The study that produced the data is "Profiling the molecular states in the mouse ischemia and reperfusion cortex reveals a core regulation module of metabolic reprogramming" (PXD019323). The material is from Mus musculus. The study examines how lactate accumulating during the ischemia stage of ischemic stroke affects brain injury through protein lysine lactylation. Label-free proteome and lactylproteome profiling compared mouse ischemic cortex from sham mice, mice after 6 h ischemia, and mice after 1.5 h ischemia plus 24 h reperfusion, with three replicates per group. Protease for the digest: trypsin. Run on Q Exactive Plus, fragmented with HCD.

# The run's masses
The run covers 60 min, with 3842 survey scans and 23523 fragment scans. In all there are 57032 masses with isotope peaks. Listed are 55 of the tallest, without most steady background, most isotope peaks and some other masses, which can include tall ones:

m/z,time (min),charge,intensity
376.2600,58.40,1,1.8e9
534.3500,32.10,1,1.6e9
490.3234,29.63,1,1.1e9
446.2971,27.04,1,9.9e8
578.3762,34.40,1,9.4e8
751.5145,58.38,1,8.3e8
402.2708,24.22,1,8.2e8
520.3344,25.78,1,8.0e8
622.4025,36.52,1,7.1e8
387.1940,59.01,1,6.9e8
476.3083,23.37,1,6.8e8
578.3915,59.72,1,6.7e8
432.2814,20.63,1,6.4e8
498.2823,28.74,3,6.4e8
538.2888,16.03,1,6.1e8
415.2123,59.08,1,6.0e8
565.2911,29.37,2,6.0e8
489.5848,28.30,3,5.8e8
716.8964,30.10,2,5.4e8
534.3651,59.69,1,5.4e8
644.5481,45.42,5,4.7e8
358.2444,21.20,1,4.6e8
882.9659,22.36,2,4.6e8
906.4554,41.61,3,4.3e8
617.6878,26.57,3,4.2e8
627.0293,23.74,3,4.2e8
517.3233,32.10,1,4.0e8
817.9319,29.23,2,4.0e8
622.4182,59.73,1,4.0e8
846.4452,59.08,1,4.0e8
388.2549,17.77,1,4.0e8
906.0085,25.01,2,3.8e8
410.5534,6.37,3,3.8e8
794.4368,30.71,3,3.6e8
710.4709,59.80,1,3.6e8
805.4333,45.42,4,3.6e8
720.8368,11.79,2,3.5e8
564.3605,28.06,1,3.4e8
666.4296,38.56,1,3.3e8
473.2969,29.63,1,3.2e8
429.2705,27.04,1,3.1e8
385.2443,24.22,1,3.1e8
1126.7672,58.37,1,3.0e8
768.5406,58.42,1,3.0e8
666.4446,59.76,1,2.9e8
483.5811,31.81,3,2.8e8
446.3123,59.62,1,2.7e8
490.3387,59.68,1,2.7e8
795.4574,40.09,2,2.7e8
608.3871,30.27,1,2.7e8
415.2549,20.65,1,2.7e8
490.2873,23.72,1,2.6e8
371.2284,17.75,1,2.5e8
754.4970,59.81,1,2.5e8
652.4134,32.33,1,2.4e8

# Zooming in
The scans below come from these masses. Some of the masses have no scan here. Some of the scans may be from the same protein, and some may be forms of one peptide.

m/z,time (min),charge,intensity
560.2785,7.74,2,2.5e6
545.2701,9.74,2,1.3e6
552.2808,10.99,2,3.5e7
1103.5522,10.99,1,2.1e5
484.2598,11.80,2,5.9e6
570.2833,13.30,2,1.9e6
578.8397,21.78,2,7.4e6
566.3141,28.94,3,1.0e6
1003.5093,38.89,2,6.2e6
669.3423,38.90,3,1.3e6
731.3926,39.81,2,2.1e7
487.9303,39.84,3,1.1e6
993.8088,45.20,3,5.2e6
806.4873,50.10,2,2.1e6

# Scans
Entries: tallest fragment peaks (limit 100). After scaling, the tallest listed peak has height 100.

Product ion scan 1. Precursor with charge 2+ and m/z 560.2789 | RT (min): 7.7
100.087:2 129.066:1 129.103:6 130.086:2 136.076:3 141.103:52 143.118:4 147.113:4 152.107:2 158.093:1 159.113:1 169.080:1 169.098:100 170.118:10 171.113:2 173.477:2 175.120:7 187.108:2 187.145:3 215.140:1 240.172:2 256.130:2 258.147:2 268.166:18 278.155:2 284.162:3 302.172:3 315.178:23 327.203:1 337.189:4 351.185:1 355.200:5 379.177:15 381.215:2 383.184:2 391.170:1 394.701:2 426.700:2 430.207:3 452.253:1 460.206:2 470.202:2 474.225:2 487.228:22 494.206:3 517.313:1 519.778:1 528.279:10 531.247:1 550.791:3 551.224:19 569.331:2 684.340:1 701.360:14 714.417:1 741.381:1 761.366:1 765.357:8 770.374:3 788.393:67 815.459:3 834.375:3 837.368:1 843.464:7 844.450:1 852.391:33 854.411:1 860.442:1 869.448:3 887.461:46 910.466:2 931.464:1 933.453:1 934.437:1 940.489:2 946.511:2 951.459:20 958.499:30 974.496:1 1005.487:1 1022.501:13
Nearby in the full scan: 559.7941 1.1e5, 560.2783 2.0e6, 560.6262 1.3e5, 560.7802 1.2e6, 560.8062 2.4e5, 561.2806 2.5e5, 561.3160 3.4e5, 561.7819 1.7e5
Fragment ions:
y(1) 175.120
y(3) 379.177
y(4) 494.206
y(5) 551.224
y(6) 765.357
y(6)++ 383.184
y(7) 852.391
y(7)++ 426.700
y(8) 951.459
y(9) 1022.501
b(2) 169.098
b(3) 268.166
b(4) 355.200
b(5) 569.331
b(7) 741.381
y(1)-NH3 158.093
y(3)-CH4SO 315.178
y(4)-CH4SO 430.207
y(5)-CH4SO 487.228
y(6)-CH4SO 701.360
y(6)-CH4SO++ 351.185
y(7)-CH4SO 788.393
y(7)-H2O 834.375
y(7)-CH4SO++ 394.701
y(8)-CH4SO 887.461
y(8)-H2O 933.453
y(8)-NH3 934.437
y(9)-CH4SO 958.499
b(4)-H2O 337.189
a(2) 141.103
a(3) 240.172
a(4) 327.203
precursor-CH4SO++ 528.279
AV-CO internal 143.118
VS-CO internal 159.113
AV internal 171.113
VS internal 187.108
AVS internal 258.147
SK(+86.04)-H2O internal 284.162
SK(+86.04) internal 302.172
SK(+86.04)GD internal 474.225
Shortlist:
* PAVSK(+86.04)GDGM(+15.99)R (90%)
From: AP-2 complex subunit alpha-1 (Ap2a1, P17426) (or a close relative)

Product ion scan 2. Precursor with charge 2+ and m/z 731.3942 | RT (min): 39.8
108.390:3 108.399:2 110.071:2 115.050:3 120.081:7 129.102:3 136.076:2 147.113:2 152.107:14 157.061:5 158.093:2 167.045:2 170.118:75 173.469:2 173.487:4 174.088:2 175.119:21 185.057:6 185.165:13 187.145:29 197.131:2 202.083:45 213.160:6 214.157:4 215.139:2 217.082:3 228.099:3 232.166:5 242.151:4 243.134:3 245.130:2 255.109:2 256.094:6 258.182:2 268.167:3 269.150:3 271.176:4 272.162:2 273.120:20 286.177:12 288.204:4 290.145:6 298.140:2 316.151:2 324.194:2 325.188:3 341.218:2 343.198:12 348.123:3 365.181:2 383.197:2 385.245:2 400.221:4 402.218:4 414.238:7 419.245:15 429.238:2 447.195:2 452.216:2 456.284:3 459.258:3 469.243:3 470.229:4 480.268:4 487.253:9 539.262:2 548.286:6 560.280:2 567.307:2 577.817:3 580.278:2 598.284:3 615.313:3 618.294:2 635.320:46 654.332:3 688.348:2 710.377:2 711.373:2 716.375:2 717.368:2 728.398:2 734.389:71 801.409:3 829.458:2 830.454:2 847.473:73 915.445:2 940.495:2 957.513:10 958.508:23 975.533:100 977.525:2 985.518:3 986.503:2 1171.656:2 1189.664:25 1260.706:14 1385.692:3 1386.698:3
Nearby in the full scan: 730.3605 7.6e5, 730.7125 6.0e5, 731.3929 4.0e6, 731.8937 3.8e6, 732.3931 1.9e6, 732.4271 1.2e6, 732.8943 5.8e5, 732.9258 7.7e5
Fragment ions:
y(1) 175.119
y(2) 288.204
y(3) 419.245
y(4) 548.286
y(5) 635.320
y(6) 734.389
y(7) 847.473
y(8) 975.533
y(9) 1189.664
y(10) 1260.706
b(2) 202.083
b(3) 273.120
b(4) 487.253
b(5) 615.313
b(6) 728.398
b(7)++ 414.238
y(1)-NH3 158.093
y(2)-NH3 271.176
y(3)-NH3 402.218
y(5)-NH3 618.294
y(6)-H2O 716.375
y(6)-NH3 717.368
y(7)-H2O 829.458
y(7)-NH3 830.454
y(8)-H2O 957.513
y(8)-NH3 958.508
y(9)-H2O 1171.656
b(2)-NH3 185.057
b(3)-H2O 255.109
b(3)-NH3 256.094
b(4)-H2O 469.243
b(4)-NH3 470.229
b(5)-NH3 598.284
b(6)-NH3 711.373
a(2) 174.088
a(4) 459.258
IV-CO internal 185.165
IV internal 213.160
QI-CO internal 214.157
SE internal 217.082
QI internal 242.151
AK(+86.04)-CO internal 258.182
AK(+86.04) internal 286.177
VSE-H2O internal 298.140
VSE internal 316.151
QIV internal 341.218
K(+86.04)Q internal 343.198
SEM internal 348.123
NAK(+86.04) internal 400.221
IVSE internal 429.238
VSEM internal 447.195
K(+86.04)QI internal 456.284
Shortlist:
* SNAK(+86.04)QIVSEMLR (90%)
From: AP-2 complex subunit alpha-1 (Ap2a1, P17426)

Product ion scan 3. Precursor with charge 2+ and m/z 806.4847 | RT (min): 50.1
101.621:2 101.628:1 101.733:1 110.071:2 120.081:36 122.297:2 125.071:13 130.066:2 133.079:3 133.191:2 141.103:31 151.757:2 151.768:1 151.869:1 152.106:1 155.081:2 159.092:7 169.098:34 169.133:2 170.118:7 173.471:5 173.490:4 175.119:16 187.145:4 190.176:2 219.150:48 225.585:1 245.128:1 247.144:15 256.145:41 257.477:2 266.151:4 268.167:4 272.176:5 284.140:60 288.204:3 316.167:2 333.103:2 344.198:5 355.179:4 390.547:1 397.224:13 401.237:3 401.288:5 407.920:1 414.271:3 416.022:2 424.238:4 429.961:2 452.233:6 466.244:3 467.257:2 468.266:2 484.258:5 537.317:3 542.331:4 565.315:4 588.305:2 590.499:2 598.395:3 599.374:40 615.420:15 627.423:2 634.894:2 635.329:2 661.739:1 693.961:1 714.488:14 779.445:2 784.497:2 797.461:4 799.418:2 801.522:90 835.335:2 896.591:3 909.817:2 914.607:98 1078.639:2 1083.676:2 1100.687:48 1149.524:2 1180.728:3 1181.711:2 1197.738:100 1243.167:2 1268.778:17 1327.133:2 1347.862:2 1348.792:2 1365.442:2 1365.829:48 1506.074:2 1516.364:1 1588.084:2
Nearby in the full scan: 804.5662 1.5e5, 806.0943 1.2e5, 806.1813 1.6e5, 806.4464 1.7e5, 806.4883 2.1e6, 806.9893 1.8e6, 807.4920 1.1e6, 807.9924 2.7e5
Fragment ions:
y(1) 175.119
y(2) 288.204
y(3) 401.288
y(4) 615.420
y(5) 714.488
y(6) 801.522
y(7) 914.607
y(8) 1100.687
y(9) 1197.738
y(9)++ 599.374
y(10) 1268.778
y(10)++ 634.894
y(11) 1365.829
b(2) 247.144
b(3) 344.198
y(4)-NH3 598.395
y(6)-NH3 784.497
y(7)-H2O 896.591
y(8)-NH3++ 542.331
y(11)-NH3 1348.792
b(4)-H2O 397.224
a(2) 219.150
PA-CO internal 141.103
PA internal 169.098
PW-CO internal 256.145
PAP internal 266.151
VPA internal 268.167
PW internal 284.140
APW internal 355.179
PAPW internal 452.233
PWLS internal 484.258
PAPWL internal 565.315
PWLSVK(+86.04) internal 797.461
immonium F 120.081
immonium W 159.092
Shortlist:
* FVPAPWLSVK(+86.04)LLR (90%)
From: AP-2 complex subunit alpha-1 (Ap2a1, P17426) (or a close relative)

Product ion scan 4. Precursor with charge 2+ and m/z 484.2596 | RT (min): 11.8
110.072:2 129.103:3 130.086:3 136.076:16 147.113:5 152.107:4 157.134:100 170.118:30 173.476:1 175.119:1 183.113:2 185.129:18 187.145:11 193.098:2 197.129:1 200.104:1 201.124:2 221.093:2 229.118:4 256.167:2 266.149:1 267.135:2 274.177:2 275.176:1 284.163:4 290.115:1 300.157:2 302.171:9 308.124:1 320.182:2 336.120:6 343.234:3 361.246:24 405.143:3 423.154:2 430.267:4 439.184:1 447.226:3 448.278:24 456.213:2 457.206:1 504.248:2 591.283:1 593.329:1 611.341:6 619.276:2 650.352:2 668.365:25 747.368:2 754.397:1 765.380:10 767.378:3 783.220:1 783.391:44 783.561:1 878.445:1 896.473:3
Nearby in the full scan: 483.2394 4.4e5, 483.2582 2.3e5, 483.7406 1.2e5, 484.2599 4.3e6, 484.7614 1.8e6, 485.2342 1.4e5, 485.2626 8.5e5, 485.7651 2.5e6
Fragment ions:
y(1) 147.113
y(2) 361.246
y(3) 448.278
y(4) 611.341
y(5) 668.365
y(6) 783.391
y(7) 896.473
b(2) 185.129
b(3) 300.157
y(1)-H2O 129.103
y(1)-NH3 130.086
y(2)-H2O 343.234
y(3)-H2O 430.267
y(4)-H2O 593.329
y(5)-H2O 650.352
y(6)-H2O 765.380
a(2) 157.134
GY-CO internal 193.098
LD-CO internal 201.124
GY internal 221.093
LD internal 229.118
SK(+86.04)-CO internal 274.177
SK(+86.04)-H2O internal 284.163
GYS-H2O internal 290.115
SK(+86.04) internal 302.171
GYS internal 308.124
DGY internal 336.120
DGYS internal 423.154
immonium Y 136.076
Shortlist:
* ALDGYSK(+86.04)K (90%)
From: AP-2 complex subunit alpha-1 (Ap2a1, P17426) (or a close relative)

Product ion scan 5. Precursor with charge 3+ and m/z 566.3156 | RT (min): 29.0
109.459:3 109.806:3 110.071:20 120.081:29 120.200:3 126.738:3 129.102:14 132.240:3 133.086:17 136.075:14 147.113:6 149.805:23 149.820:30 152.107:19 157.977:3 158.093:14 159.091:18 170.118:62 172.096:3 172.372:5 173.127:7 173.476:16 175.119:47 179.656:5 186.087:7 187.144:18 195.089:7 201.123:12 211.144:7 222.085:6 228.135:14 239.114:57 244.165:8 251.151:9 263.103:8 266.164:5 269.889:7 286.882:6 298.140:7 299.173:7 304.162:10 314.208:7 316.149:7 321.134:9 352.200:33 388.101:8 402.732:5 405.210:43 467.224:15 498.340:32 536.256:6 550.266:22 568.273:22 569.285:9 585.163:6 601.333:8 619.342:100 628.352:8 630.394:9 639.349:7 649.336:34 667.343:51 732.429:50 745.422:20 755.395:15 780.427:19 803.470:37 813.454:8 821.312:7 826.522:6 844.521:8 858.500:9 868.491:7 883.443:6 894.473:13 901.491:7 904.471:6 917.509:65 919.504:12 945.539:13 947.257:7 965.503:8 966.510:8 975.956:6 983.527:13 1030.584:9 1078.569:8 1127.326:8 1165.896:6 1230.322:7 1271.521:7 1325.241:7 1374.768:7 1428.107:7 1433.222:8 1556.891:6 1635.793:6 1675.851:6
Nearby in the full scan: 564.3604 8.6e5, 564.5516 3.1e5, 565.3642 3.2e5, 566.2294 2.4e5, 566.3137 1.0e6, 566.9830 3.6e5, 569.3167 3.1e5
Fragment ions:
y(1) 175.119
y(2) 304.162
y(3) 405.210
y(4) 619.342
y(5) 732.429
y(6) 803.470
y(7) 917.509
y(8) 1030.584
b(2) 239.114
b(3) 352.200
b(4) 467.224
b(5) 568.273
b(6) 667.343
b(7) 780.427
b(8) 894.473
b(9) 965.503
y(1)-NH3 158.093
y(4)-H2O 601.333
b(5)-H2O 550.266
b(6)-H2O 649.336
a(6) 639.349
TV-CO internal 173.127
NA internal 186.087
TV internal 201.123
IN internal 228.135
HI internal 251.151
DTV-H2O internal 298.140
INA internal 299.173
TVI internal 314.208
DTV internal 316.149
immonium H 110.071
b(9) iso1 966.510
Shortlist:
* THIDTVINALK(+86.04)TER (90%)
From: AP-2 complex subunit alpha-1 (Ap2a1, P17426)

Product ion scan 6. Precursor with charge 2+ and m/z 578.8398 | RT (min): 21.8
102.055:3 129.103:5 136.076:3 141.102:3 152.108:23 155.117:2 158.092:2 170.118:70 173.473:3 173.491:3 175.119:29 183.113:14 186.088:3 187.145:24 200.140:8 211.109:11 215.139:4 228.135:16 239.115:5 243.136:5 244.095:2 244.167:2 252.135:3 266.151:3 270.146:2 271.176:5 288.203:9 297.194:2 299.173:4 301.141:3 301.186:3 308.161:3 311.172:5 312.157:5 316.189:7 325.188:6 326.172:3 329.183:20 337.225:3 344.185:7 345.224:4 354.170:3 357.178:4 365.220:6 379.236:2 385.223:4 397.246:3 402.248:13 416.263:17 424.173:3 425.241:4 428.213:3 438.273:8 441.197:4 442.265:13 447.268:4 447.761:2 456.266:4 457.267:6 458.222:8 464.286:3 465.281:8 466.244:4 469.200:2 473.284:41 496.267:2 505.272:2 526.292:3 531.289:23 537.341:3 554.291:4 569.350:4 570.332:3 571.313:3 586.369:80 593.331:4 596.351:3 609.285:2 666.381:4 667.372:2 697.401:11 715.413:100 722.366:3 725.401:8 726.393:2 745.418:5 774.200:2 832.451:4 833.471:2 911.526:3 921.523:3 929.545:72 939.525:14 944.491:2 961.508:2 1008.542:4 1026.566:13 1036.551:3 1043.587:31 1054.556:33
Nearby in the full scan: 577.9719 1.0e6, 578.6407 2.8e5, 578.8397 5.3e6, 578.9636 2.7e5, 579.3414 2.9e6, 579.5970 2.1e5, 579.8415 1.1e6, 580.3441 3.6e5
Fragment ions:
y(1) 175.119
y(2) 288.203
y(3) 402.248
y(4) 473.284
y(5) 586.369
y(6) 715.413
y(7) 929.545
y(8) 1043.587
b(2) 228.135
b(3) 442.265
b(4) 571.313
y(1)-NH3 158.092
y(2)-NH3 271.176
y(3)-NH3 385.223
y(6)-H2O 697.401
y(7)-H2O 911.526
y(7)-H2O++ 456.266
y(8)-NH3 1026.566
b(2)-NH3 211.109
b(3)-NH3 425.241
b(5)-H2O 666.381
b(5)-NH3 667.372
a(2) 200.140
precursor-NH3++ 570.332
AN internal 186.088
EL-CO internal 215.139
EL internal 243.136
LAN internal 299.173
NK(+86.04)-CO internal 301.186
K(+86.04)E-CO internal 316.189
K(+86.04)E-H2O internal 326.172
NK(+86.04) internal 329.183
K(+86.04)E internal 344.185
ELAN internal 428.213
K(+86.04)EL internal 457.267
immonium E 102.055
Shortlist:
* INK(+86.04)ELANIR (90%)
From: AP-2 complex subunit alpha-1 (Ap2a1, P17426) (or a close relative)

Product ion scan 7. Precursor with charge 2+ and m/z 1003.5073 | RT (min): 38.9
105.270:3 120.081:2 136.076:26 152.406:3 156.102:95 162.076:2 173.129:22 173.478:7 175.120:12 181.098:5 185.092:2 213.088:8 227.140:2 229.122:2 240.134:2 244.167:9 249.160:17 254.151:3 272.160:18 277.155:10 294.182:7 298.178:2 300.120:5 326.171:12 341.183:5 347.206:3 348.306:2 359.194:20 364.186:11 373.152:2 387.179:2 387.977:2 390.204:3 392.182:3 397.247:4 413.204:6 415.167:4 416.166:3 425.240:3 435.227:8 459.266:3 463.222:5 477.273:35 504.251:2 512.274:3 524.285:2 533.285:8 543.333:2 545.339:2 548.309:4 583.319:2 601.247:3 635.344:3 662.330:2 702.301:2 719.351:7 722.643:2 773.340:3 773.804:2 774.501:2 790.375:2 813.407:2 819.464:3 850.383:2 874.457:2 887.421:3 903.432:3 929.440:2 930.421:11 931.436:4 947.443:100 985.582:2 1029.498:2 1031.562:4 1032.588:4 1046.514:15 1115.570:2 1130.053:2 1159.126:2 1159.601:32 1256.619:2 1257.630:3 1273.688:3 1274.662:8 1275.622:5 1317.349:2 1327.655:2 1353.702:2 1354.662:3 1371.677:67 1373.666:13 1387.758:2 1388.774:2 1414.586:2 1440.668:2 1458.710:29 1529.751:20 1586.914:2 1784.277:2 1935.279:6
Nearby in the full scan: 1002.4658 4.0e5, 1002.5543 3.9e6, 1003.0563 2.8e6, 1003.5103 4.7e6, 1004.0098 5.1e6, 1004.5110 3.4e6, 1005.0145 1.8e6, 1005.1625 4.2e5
Fragment ions:
y(1) 175.120
y(3) 347.206
y(4) 533.285
y(5) 662.330
y(6) 719.351
y(7) 850.383
y(8) 947.443
y(9) 1046.514
y(10) 1159.601
y(12) 1371.677
y(13) 1458.710
y(14) 1529.751
b(2) 277.155
b(3) 477.273
b(4) 548.309
b(5) 635.344
y(8)-H2O 929.440
y(8)-NH3 930.421
y(9)-NH3 1029.498
y(11)-H2O 1256.619
y(12)-NH3 1354.662
b(3)-H2O 459.266
b(12)-NH3 1327.655
a(2) 249.160
SP internal 185.092
PD internal 213.088
K(+72.02)A-CO internal 244.167
K(+72.02)A internal 272.160
SPD internal 300.120
PDL internal 326.171
K(+72.02)AS-H2O internal 341.183
K(+72.02)AS internal 359.194
YK(+72.02) internal 364.186
GEW internal 373.152
SPDL internal 413.204
PMGE internal 415.167
PDLV internal 425.240
YK(+72.02)A internal 435.227
PMGEW internal 601.247
immonium Y 136.076
Shortlist:
* LYK(+72.02)ASPDLVPMGEWTAR (90%)
From: AP-2 complex subunit alpha-1 (Ap2a1, P17426)

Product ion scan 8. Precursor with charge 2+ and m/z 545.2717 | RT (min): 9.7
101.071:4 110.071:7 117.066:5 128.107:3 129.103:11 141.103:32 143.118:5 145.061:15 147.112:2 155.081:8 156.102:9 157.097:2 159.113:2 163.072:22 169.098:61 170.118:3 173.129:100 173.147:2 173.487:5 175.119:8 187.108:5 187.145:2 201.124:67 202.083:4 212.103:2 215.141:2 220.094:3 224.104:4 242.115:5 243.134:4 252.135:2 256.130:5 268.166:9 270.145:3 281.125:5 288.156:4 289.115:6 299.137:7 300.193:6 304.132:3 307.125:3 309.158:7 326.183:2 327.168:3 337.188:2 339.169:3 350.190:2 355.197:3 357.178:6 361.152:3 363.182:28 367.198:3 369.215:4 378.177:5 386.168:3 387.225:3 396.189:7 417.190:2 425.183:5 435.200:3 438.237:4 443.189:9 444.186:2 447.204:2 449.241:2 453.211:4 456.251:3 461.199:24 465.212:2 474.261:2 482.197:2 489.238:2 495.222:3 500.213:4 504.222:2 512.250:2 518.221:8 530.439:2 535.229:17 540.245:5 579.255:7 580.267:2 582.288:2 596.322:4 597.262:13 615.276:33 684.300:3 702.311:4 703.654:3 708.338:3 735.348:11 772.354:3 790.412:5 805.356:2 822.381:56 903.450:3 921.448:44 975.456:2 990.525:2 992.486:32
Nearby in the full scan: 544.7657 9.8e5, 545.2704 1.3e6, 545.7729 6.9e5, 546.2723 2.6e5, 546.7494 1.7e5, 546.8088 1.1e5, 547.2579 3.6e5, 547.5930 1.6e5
Compared with scan 1, this peptide measures about 30.01 Da lighter. Shared peaks include that scan's b(2), b(3), b(4) and y(1). Moved by the same mass: scan 1's y(6) to 735.348, y(7) to 822.381, y(8) to 921.448, y(9) to 992.486.
Fragment ions:
y(1) 175.119
y(3) 363.182
y(5) 535.229
y(6) 735.348
y(7) 822.381
y(8) 921.448
y(9) 992.486
b(2) 169.098
b(3) 268.166
b(4) 355.197
y(7)-NH3 805.356
y(9)-NH3 975.456
b(4)-H2O 337.188
a(2) 141.103
VSK(+72.02)-H2O internal 369.215
VSK(+72.02) internal 387.225
Shortlist:
* PAVSK(+72.02)GDGMR (90%)
From: AP-2 complex subunit alpha-1 (Ap2a1, P17426) (or a close relative)

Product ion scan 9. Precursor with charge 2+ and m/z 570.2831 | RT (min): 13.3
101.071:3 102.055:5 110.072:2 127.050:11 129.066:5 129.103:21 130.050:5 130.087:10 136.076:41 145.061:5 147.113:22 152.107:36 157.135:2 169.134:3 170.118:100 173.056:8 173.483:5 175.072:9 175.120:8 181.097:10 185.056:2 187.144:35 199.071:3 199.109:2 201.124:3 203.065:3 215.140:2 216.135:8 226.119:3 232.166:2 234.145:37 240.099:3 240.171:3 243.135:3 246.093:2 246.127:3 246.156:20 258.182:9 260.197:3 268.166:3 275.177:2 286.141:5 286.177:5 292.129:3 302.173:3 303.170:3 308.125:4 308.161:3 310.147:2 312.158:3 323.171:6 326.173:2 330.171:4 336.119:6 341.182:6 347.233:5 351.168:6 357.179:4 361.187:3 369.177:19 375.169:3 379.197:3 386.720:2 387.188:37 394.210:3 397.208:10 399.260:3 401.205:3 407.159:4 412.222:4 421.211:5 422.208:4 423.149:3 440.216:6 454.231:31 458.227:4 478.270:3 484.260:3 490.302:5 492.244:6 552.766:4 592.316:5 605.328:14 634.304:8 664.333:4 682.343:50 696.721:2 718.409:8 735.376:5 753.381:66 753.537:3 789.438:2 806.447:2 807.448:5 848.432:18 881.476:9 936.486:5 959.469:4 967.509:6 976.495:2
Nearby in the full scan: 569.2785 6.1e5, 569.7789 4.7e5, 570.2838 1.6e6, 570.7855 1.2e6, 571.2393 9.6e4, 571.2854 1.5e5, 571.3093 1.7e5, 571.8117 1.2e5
Fragment ions:
y(1) 147.113
y(2) 234.145
y(3) 397.208
y(4) 454.231
y(6) 682.343
y(7) 753.381
y(8) 967.509
y(8)++ 484.260
b(2) 173.056
b(3) 387.188
b(4) 458.227
y(1)-H2O 129.103
y(1)-NH3 130.087
y(2)-H2O 216.135
y(3)-H2O 379.197
y(6)-H2O 664.333
y(7)-H2O 735.376
b(3)-H2O 369.177
b(4)-H2O 440.216
a(2) 145.061
K(+86.04)A-CO internal 258.182
LDG internal 286.141
K(+86.04)A internal 286.177
GYS internal 308.125
DGY internal 336.119
ALDG internal 357.179
K(+86.04)AL internal 399.260
DK(+86.04)A internal 401.205
DGYS internal 423.149
immonium Y 136.076
Shortlist:
* GDK(+86.04)ALDGYSK (90%)
From: AP-2 complex subunit alpha-1 (Ap2a1, P17426) (or a close relative)

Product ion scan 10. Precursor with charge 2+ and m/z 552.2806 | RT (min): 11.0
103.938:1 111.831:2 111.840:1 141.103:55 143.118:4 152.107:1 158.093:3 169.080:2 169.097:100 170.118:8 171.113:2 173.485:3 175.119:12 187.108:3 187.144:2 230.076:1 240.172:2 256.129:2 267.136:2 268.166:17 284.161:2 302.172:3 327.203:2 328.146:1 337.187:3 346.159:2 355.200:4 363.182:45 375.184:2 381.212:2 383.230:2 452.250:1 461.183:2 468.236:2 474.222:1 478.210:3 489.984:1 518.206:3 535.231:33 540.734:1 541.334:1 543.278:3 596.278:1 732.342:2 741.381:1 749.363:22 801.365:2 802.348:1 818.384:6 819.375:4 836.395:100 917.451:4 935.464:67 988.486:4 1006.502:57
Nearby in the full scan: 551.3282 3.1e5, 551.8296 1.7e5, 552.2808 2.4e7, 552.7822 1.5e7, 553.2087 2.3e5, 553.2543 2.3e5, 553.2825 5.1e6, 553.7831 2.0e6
Compared with scan 1, the neutral mass is about 16.00 Da lighter. The peaks in common include that scan's b(2), b(3), b(4), b(7) and y(1). Moved by the same mass, divided by the ion's charge: that scan's y(3) to 363.182, y(4) to 478.210, y(5) to 535.231, y(6) to 749.363, y(6)++ to 375.184.
Fragment ions:
y(1) 175.119
y(3) 363.182
y(4) 478.210
y(5) 535.231
y(6) 749.363
y(6)++ 375.184
y(7) 836.395
y(8) 935.464
y(8)++ 468.236
y(9) 1006.502
b(2) 169.097
b(3) 268.166
b(4) 355.200
b(7) 741.381
y(1)-NH3 158.093
y(3)-NH3 346.159
y(4)-NH3 461.183
y(5)-NH3 518.206
y(6)-NH3 732.342
y(7)-H2O 818.384
y(7)-NH3 819.375
y(8)-H2O 917.451
y(9)-H2O 988.486
b(4)-H2O 337.187
a(2) 141.103
a(3) 240.172
a(4) 327.203
precursor-H2O++ 543.278
AV-CO internal 143.118
AV internal 171.113
VS internal 187.108
GDG internal 230.076
SK(+86.04)-H2O internal 284.161
SK(+86.04) internal 302.172
SK(+86.04)GD internal 474.222
Shortlist:
* PAVSK(+86.04)GDGMR (90%)
From: AP-2 complex subunit alpha-1 (Ap2a1, P17426) (or a close relative)

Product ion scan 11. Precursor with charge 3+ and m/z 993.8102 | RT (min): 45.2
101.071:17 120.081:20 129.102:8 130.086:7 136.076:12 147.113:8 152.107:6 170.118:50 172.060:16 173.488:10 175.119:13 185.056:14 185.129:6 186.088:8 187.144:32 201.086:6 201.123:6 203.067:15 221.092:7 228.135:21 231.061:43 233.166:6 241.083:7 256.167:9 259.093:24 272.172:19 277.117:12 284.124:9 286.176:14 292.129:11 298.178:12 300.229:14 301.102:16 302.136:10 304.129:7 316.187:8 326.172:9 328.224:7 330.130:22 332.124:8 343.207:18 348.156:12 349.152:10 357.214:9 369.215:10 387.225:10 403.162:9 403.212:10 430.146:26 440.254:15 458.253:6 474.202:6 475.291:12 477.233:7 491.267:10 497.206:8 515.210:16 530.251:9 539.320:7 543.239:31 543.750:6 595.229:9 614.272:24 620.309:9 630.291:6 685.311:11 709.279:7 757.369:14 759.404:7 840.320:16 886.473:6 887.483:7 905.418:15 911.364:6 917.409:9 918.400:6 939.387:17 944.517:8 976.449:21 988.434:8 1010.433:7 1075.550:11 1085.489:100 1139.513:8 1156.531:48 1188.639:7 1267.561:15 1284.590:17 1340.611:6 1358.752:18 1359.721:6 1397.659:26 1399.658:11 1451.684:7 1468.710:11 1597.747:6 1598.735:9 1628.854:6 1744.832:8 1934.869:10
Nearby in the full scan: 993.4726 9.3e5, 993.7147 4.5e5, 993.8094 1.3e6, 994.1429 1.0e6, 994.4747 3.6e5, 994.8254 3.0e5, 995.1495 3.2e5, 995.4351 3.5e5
Fragment ions:
y(1) 147.113
y(4) 491.267
y(5) 620.309
y(6) 757.369
y(7) 917.409
y(8) 988.434
y(9) 1085.489
y(10) 1156.531
y(11) 1284.590
y(12) 1397.659
y(13) 1468.710
y(14) 1597.747
y(15) 1744.832
b(2) 231.061
b(3) 330.130
b(5) 515.210
y(1)-H2O 129.102
y(1)-NH3 130.086
y(10)-NH3 1139.513
y(11)-NH3 1267.561
y(13)-NH3 1451.684
b(5)-H2O 497.206
a(2) 203.067
a(3) 302.136
GYA internal 292.129
FEA internal 348.156
QGY internal 349.152
AAK(+86.04) internal 357.214
AK(+86.04)T-H2O internal 369.215
AK(+86.04)T internal 387.225
ENMV internal 474.202
TVFE internal 477.233
PAC(+57.02)HE internal 595.229
PAC(+57.02)HEN internal 709.279
immonium Q 101.071
immonium F 120.081
immonium Y 136.076
Shortlist:
* DDVQGYAAK(+86.04)TVFEALQAPAC(+57.02)HENMVK isolated at M+1 (90%)
From: AP-2 complex subunit alpha-1 (Ap2a1, P17426)

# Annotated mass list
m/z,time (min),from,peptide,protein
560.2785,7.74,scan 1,PAVSK(+86.04)GDGM(+15.99)R,Ap2a1 (or a close relative)
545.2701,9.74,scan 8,PAVSK(+72.02)GDGMR,Ap2a1 (or a close relative)
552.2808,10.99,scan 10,PAVSK(+86.04)GDGMR,Ap2a1 (or a close relative)
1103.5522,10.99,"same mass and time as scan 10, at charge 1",PAVSK(+86.04)GDGMR,Ap2a1 (or a close relative)
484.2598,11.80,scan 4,ALDGYSK(+86.04)K,Ap2a1 (or a close relative)
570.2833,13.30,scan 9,GDK(+86.04)ALDGYSK,Ap2a1 (or a close relative)
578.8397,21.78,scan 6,INK(+86.04)ELANIR,Ap2a1 (or a close relative)
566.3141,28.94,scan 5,THIDTVINALK(+86.04)TER,Ap2a1
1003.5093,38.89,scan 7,LYK(+72.02)ASPDLVPMGEWTAR,Ap2a1
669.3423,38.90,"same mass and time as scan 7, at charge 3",LYK(+72.02)ASPDLVPMGEWTAR,Ap2a1
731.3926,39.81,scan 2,SNAK(+86.04)QIVSEMLR,Ap2a1
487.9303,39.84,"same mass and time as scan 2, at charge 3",SNAK(+86.04)QIVSEMLR,Ap2a1
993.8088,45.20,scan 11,DDVQGYAAK(+86.04)TVFEALQAPAC(+57.02)HENMVK isolated at M+1,Ap2a1
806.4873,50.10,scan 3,FVPAPWLSVK(+86.04)LLR,Ap2a1 (or a close relative)

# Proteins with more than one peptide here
- Scans 1, 2, 3, 4, 5, 6, 7, 8, 9, 10 and 11: 9 peptides of AP-2 complex subunit alpha-1 (Ap2a1, P17426). These scans cover residues 2-11, 33-41, 46-56, 175-191, 251-263, 368-381, 400-411 and 473-498 of its 977 residues. 5 of the peptides could also come from a close relative.